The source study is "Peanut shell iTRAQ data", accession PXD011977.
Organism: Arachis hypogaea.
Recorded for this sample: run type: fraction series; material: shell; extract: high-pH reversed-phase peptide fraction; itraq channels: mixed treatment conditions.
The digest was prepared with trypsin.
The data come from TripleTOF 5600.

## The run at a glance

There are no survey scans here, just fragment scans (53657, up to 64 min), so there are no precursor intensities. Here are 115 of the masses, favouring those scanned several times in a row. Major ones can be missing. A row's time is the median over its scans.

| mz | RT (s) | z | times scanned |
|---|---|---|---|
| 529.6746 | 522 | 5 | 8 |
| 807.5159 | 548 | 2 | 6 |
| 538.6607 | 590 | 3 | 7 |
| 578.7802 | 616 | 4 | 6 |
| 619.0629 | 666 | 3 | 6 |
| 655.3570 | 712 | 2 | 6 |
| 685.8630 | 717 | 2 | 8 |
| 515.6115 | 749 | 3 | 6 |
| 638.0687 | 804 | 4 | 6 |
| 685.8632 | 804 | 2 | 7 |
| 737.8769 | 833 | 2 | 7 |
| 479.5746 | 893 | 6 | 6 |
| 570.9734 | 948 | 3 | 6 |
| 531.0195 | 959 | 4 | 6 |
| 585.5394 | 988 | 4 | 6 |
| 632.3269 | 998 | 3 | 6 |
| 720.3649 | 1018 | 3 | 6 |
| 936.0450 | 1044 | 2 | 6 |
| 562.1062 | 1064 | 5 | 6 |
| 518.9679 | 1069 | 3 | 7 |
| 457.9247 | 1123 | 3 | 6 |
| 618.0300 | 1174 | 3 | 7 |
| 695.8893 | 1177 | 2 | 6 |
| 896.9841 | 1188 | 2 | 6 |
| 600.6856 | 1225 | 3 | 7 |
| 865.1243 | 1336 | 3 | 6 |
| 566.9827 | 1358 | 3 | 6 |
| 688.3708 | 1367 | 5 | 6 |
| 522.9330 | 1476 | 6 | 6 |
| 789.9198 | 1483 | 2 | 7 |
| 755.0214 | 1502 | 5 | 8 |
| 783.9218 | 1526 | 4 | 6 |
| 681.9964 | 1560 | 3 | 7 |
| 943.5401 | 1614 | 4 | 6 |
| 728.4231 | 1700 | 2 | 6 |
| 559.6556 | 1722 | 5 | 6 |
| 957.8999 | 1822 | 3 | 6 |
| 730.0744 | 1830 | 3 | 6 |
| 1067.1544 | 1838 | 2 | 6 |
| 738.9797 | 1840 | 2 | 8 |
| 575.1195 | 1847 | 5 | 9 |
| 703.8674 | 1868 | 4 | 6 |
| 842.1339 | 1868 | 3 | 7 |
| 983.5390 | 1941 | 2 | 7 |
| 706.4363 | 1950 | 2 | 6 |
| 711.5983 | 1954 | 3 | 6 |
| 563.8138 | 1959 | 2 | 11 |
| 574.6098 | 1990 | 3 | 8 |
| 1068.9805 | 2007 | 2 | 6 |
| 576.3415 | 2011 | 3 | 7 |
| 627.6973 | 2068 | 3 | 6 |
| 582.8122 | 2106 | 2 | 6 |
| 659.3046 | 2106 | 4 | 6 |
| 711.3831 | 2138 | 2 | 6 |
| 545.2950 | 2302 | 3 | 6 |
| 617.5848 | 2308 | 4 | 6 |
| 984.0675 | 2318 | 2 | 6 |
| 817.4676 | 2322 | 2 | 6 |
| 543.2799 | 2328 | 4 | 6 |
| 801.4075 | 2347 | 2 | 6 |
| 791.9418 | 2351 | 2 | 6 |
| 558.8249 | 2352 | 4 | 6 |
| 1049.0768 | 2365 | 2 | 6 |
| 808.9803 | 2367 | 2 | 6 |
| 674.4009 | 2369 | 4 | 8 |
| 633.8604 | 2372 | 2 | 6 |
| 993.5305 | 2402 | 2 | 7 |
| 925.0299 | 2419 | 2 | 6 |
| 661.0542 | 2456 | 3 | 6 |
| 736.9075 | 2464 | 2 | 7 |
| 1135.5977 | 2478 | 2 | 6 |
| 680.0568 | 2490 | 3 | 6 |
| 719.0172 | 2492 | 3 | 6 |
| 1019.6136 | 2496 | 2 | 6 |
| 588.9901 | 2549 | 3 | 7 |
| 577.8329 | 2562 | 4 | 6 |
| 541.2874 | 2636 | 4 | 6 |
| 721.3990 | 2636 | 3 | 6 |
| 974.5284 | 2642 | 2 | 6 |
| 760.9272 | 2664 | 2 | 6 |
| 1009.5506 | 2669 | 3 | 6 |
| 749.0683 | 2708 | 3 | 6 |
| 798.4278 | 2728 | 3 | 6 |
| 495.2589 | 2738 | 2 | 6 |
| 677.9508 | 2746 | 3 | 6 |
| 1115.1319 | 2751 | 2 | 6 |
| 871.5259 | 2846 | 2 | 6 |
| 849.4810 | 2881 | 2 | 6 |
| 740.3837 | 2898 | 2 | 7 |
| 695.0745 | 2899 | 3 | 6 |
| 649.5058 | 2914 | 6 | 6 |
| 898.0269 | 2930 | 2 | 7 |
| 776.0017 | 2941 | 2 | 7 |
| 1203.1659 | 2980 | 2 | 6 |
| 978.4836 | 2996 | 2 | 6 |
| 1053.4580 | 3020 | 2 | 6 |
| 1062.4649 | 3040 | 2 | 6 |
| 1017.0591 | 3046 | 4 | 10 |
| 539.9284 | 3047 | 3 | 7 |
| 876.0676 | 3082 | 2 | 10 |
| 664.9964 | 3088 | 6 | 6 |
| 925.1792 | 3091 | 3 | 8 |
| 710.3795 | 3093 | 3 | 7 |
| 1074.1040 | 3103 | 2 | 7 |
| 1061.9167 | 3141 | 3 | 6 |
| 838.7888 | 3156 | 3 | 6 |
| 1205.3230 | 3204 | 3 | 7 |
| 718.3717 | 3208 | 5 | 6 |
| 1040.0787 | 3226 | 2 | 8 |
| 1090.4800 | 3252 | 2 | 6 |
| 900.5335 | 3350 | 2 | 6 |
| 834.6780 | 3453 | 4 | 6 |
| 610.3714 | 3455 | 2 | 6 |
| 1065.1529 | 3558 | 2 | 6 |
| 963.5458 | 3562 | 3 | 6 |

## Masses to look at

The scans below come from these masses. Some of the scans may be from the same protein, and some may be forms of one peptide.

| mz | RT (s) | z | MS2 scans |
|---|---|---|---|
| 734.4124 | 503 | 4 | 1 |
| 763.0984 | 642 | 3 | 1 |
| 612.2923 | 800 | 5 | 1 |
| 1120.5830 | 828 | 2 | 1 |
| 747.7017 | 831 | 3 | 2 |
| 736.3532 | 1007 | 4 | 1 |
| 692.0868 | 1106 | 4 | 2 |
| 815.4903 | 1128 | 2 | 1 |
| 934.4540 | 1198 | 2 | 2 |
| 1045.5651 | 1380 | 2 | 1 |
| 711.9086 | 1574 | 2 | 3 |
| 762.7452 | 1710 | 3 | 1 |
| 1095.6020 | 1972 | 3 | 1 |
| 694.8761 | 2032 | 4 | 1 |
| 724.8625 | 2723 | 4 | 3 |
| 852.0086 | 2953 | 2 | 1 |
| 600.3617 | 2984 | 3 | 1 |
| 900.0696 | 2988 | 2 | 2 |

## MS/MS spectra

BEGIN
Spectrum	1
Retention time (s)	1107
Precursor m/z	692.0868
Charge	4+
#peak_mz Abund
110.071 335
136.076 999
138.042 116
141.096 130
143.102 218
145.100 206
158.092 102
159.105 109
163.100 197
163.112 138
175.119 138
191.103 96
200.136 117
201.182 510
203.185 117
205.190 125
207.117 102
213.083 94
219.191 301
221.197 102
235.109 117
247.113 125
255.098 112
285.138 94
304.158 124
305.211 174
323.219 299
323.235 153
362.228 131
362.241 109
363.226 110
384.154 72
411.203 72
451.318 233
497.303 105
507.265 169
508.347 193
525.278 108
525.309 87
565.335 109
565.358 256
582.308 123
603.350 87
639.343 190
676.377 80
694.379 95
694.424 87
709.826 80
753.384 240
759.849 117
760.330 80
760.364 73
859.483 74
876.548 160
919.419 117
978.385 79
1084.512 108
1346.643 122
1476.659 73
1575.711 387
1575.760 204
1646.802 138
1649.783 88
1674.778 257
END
Assigned peaks: 451.32 (y1 +K[iTRAQ8plex]), 565.36 (y3 +GG), 507.27 (b2 +[iTRAQ8plex]-SD), 1084.51 (b6), 1346.64 (b8 +VY), 759.85 (b10(2+) +GD), 1575.71 (b11 +G), 1674.78 (b12 +V), 919.42 (b13(2+) +Y), 136.08 (immonium Y), 305.21 (cleaved tag)
First choice: [iTRAQ8plex]-SDYREEVYGDGVYAYEGGK[iTRAQ8plex], 0.99
Source protein: FYVE-type domain-containing protein (Ahy_A06g026209, A0A445CJR8)

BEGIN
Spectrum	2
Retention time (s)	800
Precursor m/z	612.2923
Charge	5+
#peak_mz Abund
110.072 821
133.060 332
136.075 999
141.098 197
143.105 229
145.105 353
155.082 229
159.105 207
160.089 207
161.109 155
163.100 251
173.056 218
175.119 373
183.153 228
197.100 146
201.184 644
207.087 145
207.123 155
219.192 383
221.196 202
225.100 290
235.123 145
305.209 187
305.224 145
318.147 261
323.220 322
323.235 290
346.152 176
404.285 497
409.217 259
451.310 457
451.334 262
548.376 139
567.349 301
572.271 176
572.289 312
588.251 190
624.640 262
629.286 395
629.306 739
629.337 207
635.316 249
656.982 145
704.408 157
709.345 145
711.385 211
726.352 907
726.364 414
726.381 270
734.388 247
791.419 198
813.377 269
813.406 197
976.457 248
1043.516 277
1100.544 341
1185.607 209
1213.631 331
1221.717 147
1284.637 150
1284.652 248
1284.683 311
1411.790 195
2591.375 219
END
Assigned peaks: 175.12 (y1 +R), 409.22 (y3 +FS), 572.29 (y4 +Y), 629.31 (y5 +G), 726.35 (y6 +P), 813.38 (y7 +S), 976.46 (y8 +Y), 404.29 (b1 +[iTRAQ8plex]-V), 567.35 (b2 +Y), 704.41 (b3 +H), 1043.52 (b6 +SHD), 1100.54 (b7 +G), 1213.63 (b8 +L), 1284.65 (b9 +A), 624.64 (b14(3+)), 656.98 (b15(3+) +P), 155.08 (int. PG), 173.06 (int. DG), 207.09 (int. HS-H2O), 225.10 (int. HS), 318.15 (int. PGY), 588.25 (int. PHSHE), 110.07 (immonium H), 136.08 (immonium Y)
First choice: [iTRAQ8plex]-VYHSHDGLAPHSHEPIYSPGYFSR, 0.99
Source protein: Urease accessory protein G (Ahy_B03g062090, A0A444ZT13)

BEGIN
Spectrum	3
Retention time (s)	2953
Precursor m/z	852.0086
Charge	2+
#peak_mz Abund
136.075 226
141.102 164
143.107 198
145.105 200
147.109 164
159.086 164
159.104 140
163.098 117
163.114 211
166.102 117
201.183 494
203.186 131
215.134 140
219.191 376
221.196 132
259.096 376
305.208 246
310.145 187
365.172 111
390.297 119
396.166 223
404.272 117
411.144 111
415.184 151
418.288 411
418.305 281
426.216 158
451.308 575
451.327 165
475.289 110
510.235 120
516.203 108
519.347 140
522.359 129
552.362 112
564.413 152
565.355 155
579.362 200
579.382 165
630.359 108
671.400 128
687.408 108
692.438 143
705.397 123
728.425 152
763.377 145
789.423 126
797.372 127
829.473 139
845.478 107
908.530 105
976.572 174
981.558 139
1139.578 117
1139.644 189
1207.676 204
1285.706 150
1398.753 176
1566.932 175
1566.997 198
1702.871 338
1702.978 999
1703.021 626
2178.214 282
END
Assigned peaks: 1285.71 (y7), 728.43 (b3 +[iTRAQ8plex]-LFY), 829.47 (b4 +T), 390.30 (a1), 136.08 (immonium Y)
First choice: [iTRAQ8plex]-LFYTFYLK[iTRAQ8plex], 0.90
Source protein: allene-oxide cyclase (Ahy_B10g105960, A0A444X9B6)

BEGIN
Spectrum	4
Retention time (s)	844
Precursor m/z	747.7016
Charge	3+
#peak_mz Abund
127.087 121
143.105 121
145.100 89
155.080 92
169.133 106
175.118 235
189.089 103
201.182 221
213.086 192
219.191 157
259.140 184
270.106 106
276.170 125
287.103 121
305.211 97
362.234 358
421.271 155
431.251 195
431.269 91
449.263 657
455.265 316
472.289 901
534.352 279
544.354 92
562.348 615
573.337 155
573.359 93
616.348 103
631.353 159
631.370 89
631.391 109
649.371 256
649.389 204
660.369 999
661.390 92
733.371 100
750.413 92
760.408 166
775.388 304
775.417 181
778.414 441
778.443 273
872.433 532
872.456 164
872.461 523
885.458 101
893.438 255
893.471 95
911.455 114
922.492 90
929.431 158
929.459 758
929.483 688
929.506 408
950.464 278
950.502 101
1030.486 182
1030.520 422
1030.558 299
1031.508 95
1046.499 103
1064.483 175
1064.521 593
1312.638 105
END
Assigned peaks: 175.12 (y1 +R), 276.17 (y2 +T), 472.29 (y4 +PV), 573.34 (y5 +T), 660.37 (y6 +S), 775.39 (y7 +D), 872.46 (y8 +P), 929.46 (y9 +G), 1030.52 (y10 +T), 362.23 (b1 +[iTRAQ8plex]-G), 449.26 (b2 +S), 562.35 (b3 +I), 649.39 (b4 +S), 778.41 (b5 +E), 893.44 (b6 +N[Deamidated]), 950.46 (b7 +G), 1064.52 (b8 +N), 1312.64 (b10 +FT), 259.14 (y2-NH3), 455.27 (y4-NH3), 911.46 (y9-H2O), 431.25 (b2-H2O), 631.37 (b4-H2O), 760.41 (b5-H2O), 1046.50 (b8-H2O), 421.27 (a2), 534.35 (a3), 127.09 (int. GP-CO), 155.08 (int. GP), 189.09 (int. ST), 213.09 (int. PD), 270.11 (int. GPD), 305.21 (cleaved tag)
First choice: [iTRAQ8plex]-GSISEN[Deamidated]GNFTGPDSTPVTR, 0.98
Source protein: MSP domain-containing protein (Ahy_A05g024560, A0A444Z8T6)

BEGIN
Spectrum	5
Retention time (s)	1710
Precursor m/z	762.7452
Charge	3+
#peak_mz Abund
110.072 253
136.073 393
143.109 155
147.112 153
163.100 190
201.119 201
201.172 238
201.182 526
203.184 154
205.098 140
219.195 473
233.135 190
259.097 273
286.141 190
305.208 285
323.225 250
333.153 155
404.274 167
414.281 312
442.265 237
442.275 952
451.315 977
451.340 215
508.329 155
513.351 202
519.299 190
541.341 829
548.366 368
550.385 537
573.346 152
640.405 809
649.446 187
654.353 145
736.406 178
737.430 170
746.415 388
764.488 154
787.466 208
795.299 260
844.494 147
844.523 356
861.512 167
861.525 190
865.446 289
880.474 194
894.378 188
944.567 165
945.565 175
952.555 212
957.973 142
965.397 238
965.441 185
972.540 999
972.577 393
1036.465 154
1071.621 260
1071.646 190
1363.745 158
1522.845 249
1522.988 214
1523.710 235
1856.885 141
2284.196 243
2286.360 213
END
Assigned peaks: no ion series assigned
First choice: unknown

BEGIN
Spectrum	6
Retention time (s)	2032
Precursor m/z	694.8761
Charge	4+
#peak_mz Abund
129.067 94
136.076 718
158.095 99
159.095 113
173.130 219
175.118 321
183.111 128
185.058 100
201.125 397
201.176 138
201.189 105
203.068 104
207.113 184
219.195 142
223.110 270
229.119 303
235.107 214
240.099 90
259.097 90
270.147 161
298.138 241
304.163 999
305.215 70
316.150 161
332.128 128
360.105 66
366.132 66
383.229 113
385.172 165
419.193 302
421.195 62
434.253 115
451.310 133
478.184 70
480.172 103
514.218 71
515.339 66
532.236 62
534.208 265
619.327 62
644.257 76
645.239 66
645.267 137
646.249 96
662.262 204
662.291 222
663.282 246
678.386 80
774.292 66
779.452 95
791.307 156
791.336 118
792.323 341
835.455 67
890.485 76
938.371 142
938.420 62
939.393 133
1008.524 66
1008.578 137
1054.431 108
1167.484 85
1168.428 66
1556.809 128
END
Assigned peaks: 175.12 (y1 +R), 515.34 (y4 +LNL), 678.39 (y5 +Y), 779.45 (y6 +T), 434.25 (b1 +[iTRAQ8plex]-E), 619.33 (b3 +QG), 1556.81 (b8), 835.46 (b9(2+) +I), 158.10 (y1-NH3), 890.49 (y7-NH3), 136.08 (immonium Y)
First choice: [iTRAQ8plex]-EQGFK[iTRAQ8plex]EDNIVTQTYLNLR, 0.90
Source protein: 5-oxoprolinase (Ahy_B10g101217, A0A444WYV4)

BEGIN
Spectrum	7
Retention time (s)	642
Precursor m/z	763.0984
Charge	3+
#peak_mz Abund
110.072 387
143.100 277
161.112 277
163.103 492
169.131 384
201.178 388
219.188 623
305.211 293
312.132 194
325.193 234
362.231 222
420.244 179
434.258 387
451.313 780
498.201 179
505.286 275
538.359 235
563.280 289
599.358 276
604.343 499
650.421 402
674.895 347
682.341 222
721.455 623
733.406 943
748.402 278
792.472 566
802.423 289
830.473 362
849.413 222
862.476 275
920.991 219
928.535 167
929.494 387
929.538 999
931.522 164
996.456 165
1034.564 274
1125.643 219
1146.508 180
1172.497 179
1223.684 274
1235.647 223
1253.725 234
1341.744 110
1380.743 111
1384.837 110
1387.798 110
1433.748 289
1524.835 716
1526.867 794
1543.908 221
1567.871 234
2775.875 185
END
Assigned peaks: 451.31 (y1 +K[iTRAQ8plex]), 650.42 (y3 +AQ), 721.46 (y4 +A), 434.26 (b1 +[iTRAQ8plex]-E), 505.29 (b2 +A), 733.41 (b4 +VE), 929.54 (b6 +PV), 1125.64 (b8 +PV), 1253.73 (b9 +Q), 1341.74 (y10-NH3)
First choice: [iTRAQ8plex]-EAVEPVPVQNQAAAQK[iTRAQ8plex], 0.99
Source protein: RecQ mediated genome instability protein 1 OB-fold domain-containing protein (Ahy_A05g022284, A0A445D095)

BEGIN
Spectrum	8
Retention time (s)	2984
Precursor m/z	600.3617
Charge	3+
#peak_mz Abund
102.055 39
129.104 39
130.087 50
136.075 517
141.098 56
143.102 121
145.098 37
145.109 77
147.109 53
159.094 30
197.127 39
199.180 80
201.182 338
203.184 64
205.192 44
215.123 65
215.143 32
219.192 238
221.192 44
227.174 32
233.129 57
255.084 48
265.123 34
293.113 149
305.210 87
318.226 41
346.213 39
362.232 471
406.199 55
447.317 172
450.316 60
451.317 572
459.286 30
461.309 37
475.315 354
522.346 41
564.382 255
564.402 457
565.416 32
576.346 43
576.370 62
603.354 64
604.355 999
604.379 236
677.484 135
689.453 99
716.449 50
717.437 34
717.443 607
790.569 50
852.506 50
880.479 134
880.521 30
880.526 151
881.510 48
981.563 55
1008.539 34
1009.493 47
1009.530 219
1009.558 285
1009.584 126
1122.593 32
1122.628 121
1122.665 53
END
Assigned peaks: 451.32 (y1 +K[iTRAQ8plex]), 564.40 (y2 +I), 677.48 (y3 +I), 790.57 (y4 +L), 362.23 (b1 +[iTRAQ8plex]-G), 475.32 (b2 +I), 604.36 (b3 +E), 717.44 (b4 +I), 1009.56 (b6 +YE), 1122.63 (b7 +L), 447.32 (a2), 576.37 (a3), 689.45 (a4), 199.18 (int. LI-CO), 227.17 (int. LI), 293.11 (int. YE), 406.20 (int. EIY), 102.06 (immonium E), 136.08 (immonium Y), 305.21 (cleaved tag)
First choice: [iTRAQ8plex]-GIEIYELIIK[iTRAQ8plex], 0.99
Source protein: N-acyl-aliphatic-L-amino acid amidohydrolase (Ahy_B04g071210, A0A444ZK85)

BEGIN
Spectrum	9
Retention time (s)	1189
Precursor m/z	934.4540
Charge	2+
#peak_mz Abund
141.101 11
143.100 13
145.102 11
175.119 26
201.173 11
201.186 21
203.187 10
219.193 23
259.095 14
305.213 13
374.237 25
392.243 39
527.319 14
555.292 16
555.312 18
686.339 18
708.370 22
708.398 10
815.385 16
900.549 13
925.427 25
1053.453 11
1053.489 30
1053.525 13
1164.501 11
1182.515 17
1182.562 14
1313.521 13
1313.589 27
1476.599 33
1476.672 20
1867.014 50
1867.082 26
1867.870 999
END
Assigned peaks: 175.12 (y1 +R), 708.37 (y6), 1053.49 (y9 +SEE), 1182.52 (y10 +E), 1313.59 (y11 +M), 392.24 (b1 +[iTRAQ8plex]-S), 555.31 (b2 +Y), 686.34 (b3 +M), 815.39 (b4 +E), 1164.50 (y10-H2O), 527.32 (a2), 925.43 (precursor-H2O(2+)), 1867.87 (precursor), 305.21 (cleaved tag)
First choice: [iTRAQ8plex]-SYMESEESTMLTR, 0.99
Source protein: Alpha/beta hydrolase fold-3 domain-containing protein (Ahy_A06g030031, A0A445CUY6)

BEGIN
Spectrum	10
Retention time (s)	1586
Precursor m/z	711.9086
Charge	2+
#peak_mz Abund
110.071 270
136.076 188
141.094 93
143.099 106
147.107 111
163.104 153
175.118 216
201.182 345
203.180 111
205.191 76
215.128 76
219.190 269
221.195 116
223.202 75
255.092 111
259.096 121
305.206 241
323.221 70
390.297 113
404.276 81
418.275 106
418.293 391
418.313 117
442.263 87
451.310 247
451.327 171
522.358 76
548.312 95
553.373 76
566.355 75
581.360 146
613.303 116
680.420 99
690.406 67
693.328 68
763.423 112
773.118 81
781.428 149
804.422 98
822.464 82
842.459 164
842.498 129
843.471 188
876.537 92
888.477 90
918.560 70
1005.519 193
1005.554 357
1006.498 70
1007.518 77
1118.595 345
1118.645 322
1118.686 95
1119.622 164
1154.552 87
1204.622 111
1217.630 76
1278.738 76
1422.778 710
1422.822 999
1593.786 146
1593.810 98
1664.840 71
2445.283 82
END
Assigned peaks: 175.12 (y1 +R), 842.46 (y7), 1005.52 (y8 +Y), 418.29 (b1 +[iTRAQ8plex]-I), 581.36 (b2 +Y), 390.30 (a1), 553.37 (a2), 1422.82 (precursor), 136.08 (immonium Y)
First choice: [iTRAQ8plex]-IYPLENITR, 0.65
Source protein: FYVE-type domain-containing protein (Ahy_A06g026209, A0A445CJR8), if the peptide is right

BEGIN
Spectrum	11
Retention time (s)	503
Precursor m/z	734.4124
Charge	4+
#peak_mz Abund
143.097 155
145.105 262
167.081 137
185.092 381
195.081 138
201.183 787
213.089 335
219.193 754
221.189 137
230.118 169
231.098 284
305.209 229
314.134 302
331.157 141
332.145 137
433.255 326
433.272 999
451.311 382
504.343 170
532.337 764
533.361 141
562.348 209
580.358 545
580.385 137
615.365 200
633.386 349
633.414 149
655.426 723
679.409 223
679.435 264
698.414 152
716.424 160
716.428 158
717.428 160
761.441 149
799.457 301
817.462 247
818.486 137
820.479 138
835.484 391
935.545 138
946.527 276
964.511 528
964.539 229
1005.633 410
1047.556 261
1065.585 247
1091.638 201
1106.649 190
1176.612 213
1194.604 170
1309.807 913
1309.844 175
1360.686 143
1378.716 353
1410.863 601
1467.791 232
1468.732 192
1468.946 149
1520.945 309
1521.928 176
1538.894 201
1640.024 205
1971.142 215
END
Assigned peaks: 451.31 (y1 +K[iTRAQ8plex]), 580.36 (y2 +E), 679.44 (y3 +V), 1309.84 (y6 +PTK[iTRAQ8plex]), 655.43 (y6(2+)), 1410.86 (y7 +T), 820.48 (y9(2+) +TQ), 935.55 (y11(2+) +ET), 1971.14 (y12 +T), 433.27 (b1 +[iTRAQ8plex]-Q), 532.34 (b2 +V), 633.39 (b3 +T), 835.48 (b5 +TT), 964.51 (b6 +E), 1065.59 (b7 +T), 1194.60 (b8 +E), 562.35 (y2-H2O), 1520.95 (y8-H2O), 1521.93 (y8-NH3), 615.37 (b3-H2O), 716.42 (b4-H2O), 817.46 (b5-H2O), 946.53 (b6-H2O), 1047.56 (b7-H2O), 1176.61 (b8-H2O), 1378.72 (b10-H2O), 504.34 (a2), 231.10 (int. TE), 314.13 (int. TTE-H2O), 332.15 (int. TTE)
First choice: [iTRAQ8plex]-QVTTTETETTQTPTK[iTRAQ8plex]VEK[iTRAQ8plex], 0.99
Source protein: Ferredoxin--NADP reductase, chloroplastic (Ahy_A01g003976, A0A445EUV7)

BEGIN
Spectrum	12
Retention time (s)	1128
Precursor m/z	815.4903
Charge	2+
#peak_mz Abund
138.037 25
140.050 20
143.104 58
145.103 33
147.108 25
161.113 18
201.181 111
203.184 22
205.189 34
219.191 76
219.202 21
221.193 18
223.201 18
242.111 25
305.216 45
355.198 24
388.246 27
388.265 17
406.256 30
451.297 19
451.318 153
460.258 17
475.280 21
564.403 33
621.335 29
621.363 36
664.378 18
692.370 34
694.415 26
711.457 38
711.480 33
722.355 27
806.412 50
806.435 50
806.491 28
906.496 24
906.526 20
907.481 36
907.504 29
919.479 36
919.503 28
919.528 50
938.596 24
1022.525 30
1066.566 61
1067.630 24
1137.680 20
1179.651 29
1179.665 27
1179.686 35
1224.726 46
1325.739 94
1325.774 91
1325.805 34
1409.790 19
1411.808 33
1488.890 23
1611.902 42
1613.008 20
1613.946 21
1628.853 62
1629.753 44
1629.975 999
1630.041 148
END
Assigned peaks: 451.32 (y1 +K[iTRAQ8plex]), 564.40 (y2 +I), 711.48 (y3 +F), 938.60 (y5 +NI), 1137.68 (y8 +GAA), 1224.73 (y9 +S), 406.26 (b1 +[iTRAQ8plex]-T), 621.36 (b4 +SGA), 806.44 (b6 +AN), 919.50 (b7 +I), 1066.57 (b8 +F), 1179.67 (b9 +I), 475.28 (b2-H2O), 806.49 (precursor-H2O(2+)), 1629.98 (precursor)
First choice: [iTRAQ8plex]-TSGAANIFIK[iTRAQ8plex], 0.99
Source protein: Polyadenylate-binding protein (Ahy_A08g037932, A0A445BS64)

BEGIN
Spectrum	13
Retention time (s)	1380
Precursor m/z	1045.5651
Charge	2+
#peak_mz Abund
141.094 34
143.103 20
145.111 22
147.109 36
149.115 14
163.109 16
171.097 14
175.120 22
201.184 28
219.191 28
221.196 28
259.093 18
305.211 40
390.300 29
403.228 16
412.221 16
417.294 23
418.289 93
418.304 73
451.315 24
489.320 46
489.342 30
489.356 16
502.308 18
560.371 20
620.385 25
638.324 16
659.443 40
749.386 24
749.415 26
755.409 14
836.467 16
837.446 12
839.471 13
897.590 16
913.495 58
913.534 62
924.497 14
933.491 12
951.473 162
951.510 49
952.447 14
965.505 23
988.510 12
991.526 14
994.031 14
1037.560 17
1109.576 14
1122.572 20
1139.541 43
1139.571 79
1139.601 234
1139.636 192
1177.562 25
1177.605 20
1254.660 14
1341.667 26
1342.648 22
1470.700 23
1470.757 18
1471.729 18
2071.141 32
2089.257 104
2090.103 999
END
Assigned peaks: 175.12 (y1 +R), 403.23 (y3 +VE), 502.31 (y4 +V), 913.50 (y8), 1139.60 (y10 +PE), 1341.67 (y12 +SD), 1470.70 (y13 +E), 418.30 (b1 +[iTRAQ8plex]-I), 489.34 (b2 +A), 620.39 (b3 +M), 749.42 (b4 +E), 951.47 (b6 +SD), 1177.56 (b8 +PE), 1122.57 (y10-NH3), 390.30 (a1), 412.22 (int. PSNL), 305.21 (cleaved tag)
First choice: [iTRAQ8plex]-IAMESDPEPSNLVVER, 0.99
Source protein: Proton pump-interactor (Ahy_A10g046850, A0A445B0V3)

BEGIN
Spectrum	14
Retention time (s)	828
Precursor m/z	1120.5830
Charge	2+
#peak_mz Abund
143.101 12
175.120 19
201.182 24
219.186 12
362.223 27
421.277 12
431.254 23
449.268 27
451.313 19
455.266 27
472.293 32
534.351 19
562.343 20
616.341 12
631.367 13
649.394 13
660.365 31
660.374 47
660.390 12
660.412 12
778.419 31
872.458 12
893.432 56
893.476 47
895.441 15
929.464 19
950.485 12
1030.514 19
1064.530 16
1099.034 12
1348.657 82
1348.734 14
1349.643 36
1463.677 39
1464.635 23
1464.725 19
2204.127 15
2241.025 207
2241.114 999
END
Against scan 4, the neutral mass is about 0.93 Da lighter. Shared peaks include that scan's b4, b5, y1, y4, y6, y8, y9 and y10.
Assigned peaks: 175.12 (y1 +R), 472.29 (y4 +PVT), 660.37 (y6 +ST), 872.46 (y8 +PD), 929.46 (y9 +G), 1030.51 (y10 +T), 1348.66 (y13 +GNF), 449.27 (b2 +[iTRAQ8plex]-GS), 562.34 (b3 +I), 649.39 (b4 +S), 778.42 (b5 +E), 455.27 (y4-NH3), 431.25 (b2-H2O), 631.37 (b4-H2O), 421.28 (a2), 534.35 (a3)
First choice: [iTRAQ8plex]-GSISENGNFTGPDSTPVTR, 0.99
Source protein: MSP domain-containing protein (Ahy_A05g024560, A0A444Z8T6)

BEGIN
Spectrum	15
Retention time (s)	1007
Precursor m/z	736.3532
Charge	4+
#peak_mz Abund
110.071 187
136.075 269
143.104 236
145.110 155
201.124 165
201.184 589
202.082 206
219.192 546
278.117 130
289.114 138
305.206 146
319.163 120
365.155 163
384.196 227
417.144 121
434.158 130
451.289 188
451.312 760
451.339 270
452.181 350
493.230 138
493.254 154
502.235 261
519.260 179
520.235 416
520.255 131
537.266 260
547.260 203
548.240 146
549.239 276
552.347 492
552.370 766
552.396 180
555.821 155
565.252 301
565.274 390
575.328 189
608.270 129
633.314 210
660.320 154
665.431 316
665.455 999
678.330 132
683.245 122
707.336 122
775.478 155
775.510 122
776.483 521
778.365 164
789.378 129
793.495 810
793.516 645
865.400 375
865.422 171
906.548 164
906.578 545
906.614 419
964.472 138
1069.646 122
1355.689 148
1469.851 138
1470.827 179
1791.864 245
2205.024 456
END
Assigned peaks: 493.23 (y5), 608.27 (y6 +D), 707.34 (y7 +V), 778.37 (y8 +A), 865.40 (y9 +S), 964.47 (y10 +V), 555.82 (b4(2+)), 660.32 (b11(3+)), 865.42 (b18(3+)), 110.07 (immonium H)
First choice: [iTRAQ8plex]-K[iTRAQ8plex]EEDPSMHDDWVSAVDGSSSR, 0.90
Source protein: Ribosome biogenesis protein WDR12 homolog (Ahy_B10g105660, A0A444X8H7)

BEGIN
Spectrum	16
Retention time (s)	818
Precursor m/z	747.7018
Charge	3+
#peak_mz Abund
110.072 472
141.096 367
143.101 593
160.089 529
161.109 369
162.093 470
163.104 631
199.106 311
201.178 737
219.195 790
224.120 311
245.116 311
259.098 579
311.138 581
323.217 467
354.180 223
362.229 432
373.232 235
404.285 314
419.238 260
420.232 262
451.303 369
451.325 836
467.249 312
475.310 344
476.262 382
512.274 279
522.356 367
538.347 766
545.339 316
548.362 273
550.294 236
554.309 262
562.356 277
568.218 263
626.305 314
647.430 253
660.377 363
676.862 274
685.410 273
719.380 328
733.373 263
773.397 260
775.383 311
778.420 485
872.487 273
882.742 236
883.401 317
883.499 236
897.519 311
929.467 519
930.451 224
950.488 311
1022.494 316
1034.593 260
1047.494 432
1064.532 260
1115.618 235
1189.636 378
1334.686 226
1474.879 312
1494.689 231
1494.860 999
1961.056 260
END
The same precursor as scan 4 and at about the same time. Shared peaks include scan 4's b1, b3, b5, b8, y6, y7 and y9.
Assigned peaks: 660.38 (y6), 775.38 (y7 +D), 929.47 (y9 +GP), 362.23 (b1 +[iTRAQ8plex]-G), 562.36 (b3 +SI), 778.42 (b5 +SE), 950.49 (b7 +N[Deamidated]G), 1064.53 (b8 +N), 1047.49 (b8-NH3)
First choice: [iTRAQ8plex]-GSISEN[Deamidated]GNFTGPDSTPVTR, 0.70
Source protein: MSP domain-containing protein (Ahy_A05g024560, A0A444Z8T6), if the peptide is right

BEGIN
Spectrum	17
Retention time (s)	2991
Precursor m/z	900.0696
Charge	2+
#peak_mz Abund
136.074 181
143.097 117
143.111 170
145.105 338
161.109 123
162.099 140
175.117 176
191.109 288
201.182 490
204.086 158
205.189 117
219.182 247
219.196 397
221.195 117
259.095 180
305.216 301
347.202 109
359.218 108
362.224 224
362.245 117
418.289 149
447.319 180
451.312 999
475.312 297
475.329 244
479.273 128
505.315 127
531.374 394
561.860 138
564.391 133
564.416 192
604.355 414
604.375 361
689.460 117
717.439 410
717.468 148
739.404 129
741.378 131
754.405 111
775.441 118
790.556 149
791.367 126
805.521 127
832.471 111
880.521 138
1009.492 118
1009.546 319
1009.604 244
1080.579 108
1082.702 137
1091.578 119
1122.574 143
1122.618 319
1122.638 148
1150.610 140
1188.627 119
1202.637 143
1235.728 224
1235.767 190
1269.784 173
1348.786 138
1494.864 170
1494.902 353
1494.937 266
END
The same neutral mass as scan 8, in a different charge state and at about the same time. The peaks in common include that scan's b2, b3, b4, b6, b7, y1, y2 and y4.
Assigned peaks: 451.31 (y1 +K[iTRAQ8plex]), 564.39 (y2 +I), 790.56 (y4 +LI), 362.22 (b1 +[iTRAQ8plex]-G), 475.31 (b2 +I), 604.36 (b3 +E), 717.44 (b4 +I), 880.52 (b5 +Y), 1009.55 (b6 +E), 1122.64 (b7 +L), 1235.73 (b8 +I), 1348.79 (b9 +I), 447.32 (a2), 136.07 (immonium Y)
First choice: [iTRAQ8plex]-GIEIYELIIK[iTRAQ8plex], 0.99
Source protein: N-acyl-aliphatic-L-amino acid amidohydrolase (Ahy_B04g071210, A0A444ZK85)

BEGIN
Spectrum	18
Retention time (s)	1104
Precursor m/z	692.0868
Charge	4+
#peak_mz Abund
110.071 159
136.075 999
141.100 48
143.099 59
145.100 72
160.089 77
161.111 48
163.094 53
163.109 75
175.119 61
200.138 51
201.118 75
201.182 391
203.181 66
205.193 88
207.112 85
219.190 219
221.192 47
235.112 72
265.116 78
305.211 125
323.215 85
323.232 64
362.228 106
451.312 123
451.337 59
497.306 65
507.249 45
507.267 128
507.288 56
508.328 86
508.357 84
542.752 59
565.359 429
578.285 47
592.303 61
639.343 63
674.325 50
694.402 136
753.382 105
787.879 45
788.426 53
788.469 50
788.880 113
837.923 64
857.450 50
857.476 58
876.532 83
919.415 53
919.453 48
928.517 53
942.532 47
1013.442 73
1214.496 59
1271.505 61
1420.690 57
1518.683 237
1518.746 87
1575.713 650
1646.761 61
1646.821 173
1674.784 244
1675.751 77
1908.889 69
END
Same precursor as scan 1 and at about the same time. Recurring here: scan 1's b2, b11, b12, b13(2+), y1 and y3.
Assigned peaks: 451.31 (y1 +K[iTRAQ8plex]), 565.36 (y3 +GG), 694.40 (y4 +E), 857.48 (y5 +Y), 928.52 (y6 +A), 507.27 (b2 +[iTRAQ8plex]-SD), 592.30 (b7(2+)), 1518.68 (b10 +YGD), 1575.71 (b11 +G), 1674.78 (b12 +V), 919.42 (b13(2+) +Y), 1908.89 (b14 +A), 136.08 (immonium Y), 305.21 (cleaved tag)
First choice: [iTRAQ8plex]-SDYREEVYGDGVYAYEGGK[iTRAQ8plex], 0.99
Source protein: FYVE-type domain-containing protein (Ahy_A06g026209, A0A445CJR8)

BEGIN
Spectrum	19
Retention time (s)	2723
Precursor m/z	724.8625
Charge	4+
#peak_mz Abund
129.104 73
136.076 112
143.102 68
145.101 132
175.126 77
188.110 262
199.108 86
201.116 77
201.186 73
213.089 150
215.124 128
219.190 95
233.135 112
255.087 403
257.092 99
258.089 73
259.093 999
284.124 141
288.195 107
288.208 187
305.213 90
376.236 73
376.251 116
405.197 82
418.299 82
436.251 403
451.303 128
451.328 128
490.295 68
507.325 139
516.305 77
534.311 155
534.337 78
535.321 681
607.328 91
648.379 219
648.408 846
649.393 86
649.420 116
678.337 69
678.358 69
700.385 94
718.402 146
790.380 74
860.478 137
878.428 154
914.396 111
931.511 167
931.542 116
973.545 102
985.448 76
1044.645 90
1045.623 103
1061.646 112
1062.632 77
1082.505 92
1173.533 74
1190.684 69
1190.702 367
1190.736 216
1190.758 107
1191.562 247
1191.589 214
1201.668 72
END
Assigned peaks: 288.21 (y2 +IR), 607.33 (y5 +GFD), 678.36 (y6 +A), 878.43 (y8 +AE), 1191.56 (y11 +PSE), 376.25 (b1 +[iTRAQ8plex]-A), 534.31 (b3 +GT), 718.40 (b5 +PS), 790.38 (y7-NH3), 1173.53 (y11-H2O), 516.31 (b3-H2O), 700.39 (b5-H2O), 1201.67 (b10-H2O), 305.21 (cleaved tag)
First choice: [iTRAQ8plex]-AGTPSPTGFVMNLQPSEAEAGFDIR, 0.90
Source protein: N-acyl-aliphatic-L-amino acid amidohydrolase (Ahy_B04g071210, A0A444ZK85)

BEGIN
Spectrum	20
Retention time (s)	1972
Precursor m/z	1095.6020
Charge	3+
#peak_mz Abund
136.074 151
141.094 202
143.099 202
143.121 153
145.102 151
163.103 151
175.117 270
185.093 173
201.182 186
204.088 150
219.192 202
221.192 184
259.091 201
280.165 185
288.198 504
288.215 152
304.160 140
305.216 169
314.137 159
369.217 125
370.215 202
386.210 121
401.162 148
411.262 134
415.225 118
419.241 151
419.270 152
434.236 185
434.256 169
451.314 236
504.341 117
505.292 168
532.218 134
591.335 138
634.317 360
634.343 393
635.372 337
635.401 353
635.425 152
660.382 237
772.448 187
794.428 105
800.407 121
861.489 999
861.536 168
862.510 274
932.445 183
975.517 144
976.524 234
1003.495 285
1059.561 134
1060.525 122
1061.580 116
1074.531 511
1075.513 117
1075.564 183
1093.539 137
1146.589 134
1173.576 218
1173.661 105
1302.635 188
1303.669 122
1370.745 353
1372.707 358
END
Assigned peaks: 451.31 (y1 +K[iTRAQ8plex]), 635.40 (y3 +PS), 861.49 (y5 +PE), 976.52 (y6 +D), 434.26 (b1 +[iTRAQ8plex]-E), 505.29 (b2 +A), 634.34 (b3 +E), 932.45 (b6 +PSN), 1003.50 (b7 +A), 1074.53 (b8 +A), 1302.64 (b10 +VE), 800.41 (b5-H2O), 411.26 (int. LPSI)
First choice: [iTRAQ8plex]-EAEPSNAAVESEPLPSIIAVDPEPSK[iTRAQ8plex], 0.90
Source protein: Proton pump-interactor (Ahy_A10g046850, A0A445B0V3)

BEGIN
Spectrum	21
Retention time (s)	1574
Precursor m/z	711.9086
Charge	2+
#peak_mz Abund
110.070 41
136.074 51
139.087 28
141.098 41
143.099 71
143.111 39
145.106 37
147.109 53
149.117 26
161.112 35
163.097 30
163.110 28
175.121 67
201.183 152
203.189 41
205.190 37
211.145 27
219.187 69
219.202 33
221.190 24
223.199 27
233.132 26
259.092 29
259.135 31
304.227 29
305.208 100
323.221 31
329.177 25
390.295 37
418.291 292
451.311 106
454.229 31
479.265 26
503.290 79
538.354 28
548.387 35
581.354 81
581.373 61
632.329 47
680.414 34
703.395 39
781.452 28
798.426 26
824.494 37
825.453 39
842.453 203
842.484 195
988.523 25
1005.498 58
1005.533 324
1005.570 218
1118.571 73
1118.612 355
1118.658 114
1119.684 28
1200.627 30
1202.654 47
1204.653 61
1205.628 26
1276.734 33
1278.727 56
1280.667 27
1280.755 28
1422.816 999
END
Assigned peaks: 175.12 (y1 +R), 503.29 (y4 +NIT), 632.33 (y5 +E), 842.48 (y7 +PL), 1005.53 (y8 +Y), 418.29 (b1 +[iTRAQ8plex]-I), 581.35 (b2 +Y), 259.14 (y2-NH3), 825.45 (y7-NH3), 988.52 (y8-NH3), 390.30 (a1), 703.40 (precursor-NH3(2+)), 1422.82 (precursor), 329.18 (int. NIT), 454.23 (int. PLEN), 136.07 (immonium Y), 305.21 (cleaved tag)
First choice: [iTRAQ8plex]-IYPLENITR, 0.99
Source protein: FYVE-type domain-containing protein (Ahy_A06g026209, A0A445CJR8)

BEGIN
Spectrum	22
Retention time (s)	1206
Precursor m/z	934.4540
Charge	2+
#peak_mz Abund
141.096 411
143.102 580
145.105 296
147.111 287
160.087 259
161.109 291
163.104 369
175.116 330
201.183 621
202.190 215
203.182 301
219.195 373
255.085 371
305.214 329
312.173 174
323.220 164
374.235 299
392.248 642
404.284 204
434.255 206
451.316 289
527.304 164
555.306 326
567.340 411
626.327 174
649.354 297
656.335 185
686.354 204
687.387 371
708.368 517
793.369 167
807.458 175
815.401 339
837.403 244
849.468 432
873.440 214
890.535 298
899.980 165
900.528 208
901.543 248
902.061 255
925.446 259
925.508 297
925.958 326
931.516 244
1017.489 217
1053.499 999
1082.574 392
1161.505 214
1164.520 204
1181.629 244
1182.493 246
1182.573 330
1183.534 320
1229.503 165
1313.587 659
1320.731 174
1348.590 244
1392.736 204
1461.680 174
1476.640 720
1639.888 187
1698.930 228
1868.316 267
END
Same precursor as scan 9 and at about the same time. Recurring here: scan 9's b1, b2, b3, b4, y1, y6, y9 and y11.
Assigned peaks: 175.12 (y1 +R), 708.37 (y6), 837.40 (y7 +E), 1053.50 (y9 +SE), 1313.59 (y11 +ME), 1476.64 (y12 +Y), 392.25 (b1 +[iTRAQ8plex]-S), 555.31 (b2 +Y), 686.35 (b3 +M), 815.40 (b4 +E), 1348.59 (b9), 1164.52 (y10-H2O), 527.30 (a2), 925.45 (precursor-H2O(2+)), 305.21 (cleaved tag)
First choice: [iTRAQ8plex]-SYMESEESTMLTR, 0.99
Source protein: Alpha/beta hydrolase fold-3 domain-containing protein (Ahy_A06g030031, A0A445CUY6)

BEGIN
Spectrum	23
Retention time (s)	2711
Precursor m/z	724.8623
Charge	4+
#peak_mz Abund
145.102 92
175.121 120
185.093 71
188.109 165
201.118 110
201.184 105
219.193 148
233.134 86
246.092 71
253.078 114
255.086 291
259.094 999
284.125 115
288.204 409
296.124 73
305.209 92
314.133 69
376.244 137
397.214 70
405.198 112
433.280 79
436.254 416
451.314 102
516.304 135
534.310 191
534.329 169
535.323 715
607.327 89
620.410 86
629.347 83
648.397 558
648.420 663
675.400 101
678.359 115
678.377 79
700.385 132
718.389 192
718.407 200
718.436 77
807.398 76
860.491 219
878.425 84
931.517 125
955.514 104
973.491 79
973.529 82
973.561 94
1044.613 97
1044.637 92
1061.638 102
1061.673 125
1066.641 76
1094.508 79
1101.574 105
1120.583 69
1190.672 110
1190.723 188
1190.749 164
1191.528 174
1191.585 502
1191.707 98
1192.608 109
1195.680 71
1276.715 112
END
The same precursor as scan 19 and at about the same time. The peaks in common include that scan's b1, b3, b5, y2, y5, y6, y8 and y11.
Assigned peaks: 175.12 (y1 +R), 288.20 (y2 +I), 607.33 (y5 +GFD), 678.36 (y6 +A), 807.40 (y7 +E), 878.43 (y8 +A), 1094.51 (y10 +SE), 1191.59 (y11 +P), 376.24 (b1 +[iTRAQ8plex]-A), 534.31 (b3 +GT), 718.41 (b5 +PS), 973.53 (b8 +PTG), 1120.58 (b9 +F), 516.30 (b3-H2O), 700.39 (b5-H2O), 955.51 (b8-H2O), 296.12 (int. PSE-H2O), 314.13 (int. PSE)
First choice: [iTRAQ8plex]-AGTPSPTGFVMNLQPSEAEAGFDIR, 0.99
Source protein: N-acyl-aliphatic-L-amino acid amidohydrolase (Ahy_B04g071210, A0A444ZK85)

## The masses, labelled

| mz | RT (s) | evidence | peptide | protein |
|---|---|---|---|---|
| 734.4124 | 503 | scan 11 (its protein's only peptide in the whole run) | [iTRAQ8plex]-QVTTTETETTQTPTK[iTRAQ8plex]VEK[iTRAQ8plex] | Ferredoxin--NADP reductase, chloroplastic (A0A445EUV7) (rests on one peptide) |
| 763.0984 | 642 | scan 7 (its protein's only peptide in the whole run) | [iTRAQ8plex]-EAVEPVPVQNQAAAQK[iTRAQ8plex] | RecQ mediated genome instability protein 1 OB-fold domain-containing protein (A0A445D095) (rests on one peptide) |
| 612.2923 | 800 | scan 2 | [iTRAQ8plex]-VYHSHDGLAPHSHEPIYSPGYFSR | Urease accessory protein G (A0A444ZT13) |
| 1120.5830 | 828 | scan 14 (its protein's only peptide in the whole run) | [iTRAQ8plex]-GSISENGNFTGPDSTPVTR | MSP domain-containing protein (A0A444Z8T6) (rests on one peptide) |
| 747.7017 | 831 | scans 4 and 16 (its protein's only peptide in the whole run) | [iTRAQ8plex]-GSISEN[Deamidated]GNFTGPDSTPVTR | MSP domain-containing protein (A0A444Z8T6) (rests on one peptide) |
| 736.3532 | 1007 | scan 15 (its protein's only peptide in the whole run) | [iTRAQ8plex]-K[iTRAQ8plex]EEDPSMHDDWVSAVDGSSSR | Ribosome biogenesis protein WDR12 homolog (A0A444X8H7) (rests on one peptide) |
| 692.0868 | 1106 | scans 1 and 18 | [iTRAQ8plex]-SDYREEVYGDGVYAYEGGK[iTRAQ8plex] | FYVE-type domain-containing protein (A0A445CJR8) |
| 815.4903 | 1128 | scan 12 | [iTRAQ8plex]-TSGAANIFIK[iTRAQ8plex] | Polyadenylate-binding protein (A0A445BS64) |
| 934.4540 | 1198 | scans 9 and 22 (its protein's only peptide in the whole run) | [iTRAQ8plex]-SYMESEESTMLTR | Alpha/beta hydrolase fold-3 domain-containing protein (A0A445CUY6) (rests on one peptide) |
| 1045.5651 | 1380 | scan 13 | [iTRAQ8plex]-IAMESDPEPSNLVVER | Proton pump-interactor (A0A445B0V3) |
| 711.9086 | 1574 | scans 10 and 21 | [iTRAQ8plex]-IYPLENITR | FYVE-type domain-containing protein (A0A445CJR8) |
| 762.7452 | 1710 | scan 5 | no label | - |
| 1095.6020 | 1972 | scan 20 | [iTRAQ8plex]-EAEPSNAAVESEPLPSIIAVDPEPSK[iTRAQ8plex] | Proton pump-interactor (A0A445B0V3) |
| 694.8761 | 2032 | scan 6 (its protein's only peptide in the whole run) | [iTRAQ8plex]-EQGFK[iTRAQ8plex]EDNIVTQTYLNLR | 5-oxoprolinase (A0A444WYV4) (rests on one peptide) |
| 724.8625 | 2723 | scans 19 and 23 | [iTRAQ8plex]-AGTPSPTGFVMNLQPSEAEAGFDIR | N-acyl-aliphatic-L-amino acid amidohydrolase (A0A444ZK85) |
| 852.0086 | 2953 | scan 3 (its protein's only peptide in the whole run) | [iTRAQ8plex]-LFYTFYLK[iTRAQ8plex] | allene-oxide cyclase (A0A444X9B6) (rests on one peptide) |
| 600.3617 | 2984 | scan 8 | [iTRAQ8plex]-GIEIYELIIK[iTRAQ8plex] | N-acyl-aliphatic-L-amino acid amidohydrolase (A0A444ZK85) |
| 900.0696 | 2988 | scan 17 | [iTRAQ8plex]-GIEIYELIIK[iTRAQ8plex] | N-acyl-aliphatic-L-amino acid amidohydrolase (A0A444ZK85) |

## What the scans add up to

- Scans 1, 18 and 21: 2 peptides of FYVE-type domain-containing protein (Ahy_A06g026209, A0A445CJR8). These scans cover residues 220-238 and 337-345 of its 583 residues. Scan 10 may belong here too.
- Scans 8, 17, 19 and 23: 2 peptides of N-acyl-aliphatic-L-amino acid amidohydrolase (Ahy_B04g071210, A0A444ZK85). These scans cover residues 284-308 and 429-438 of its 456 residues.
- Scans 13 and 20: 2 peptides of Proton pump-interactor (Ahy_A10g046850, A0A445B0V3). These scans cover residues 435-476 of its 1307 residues.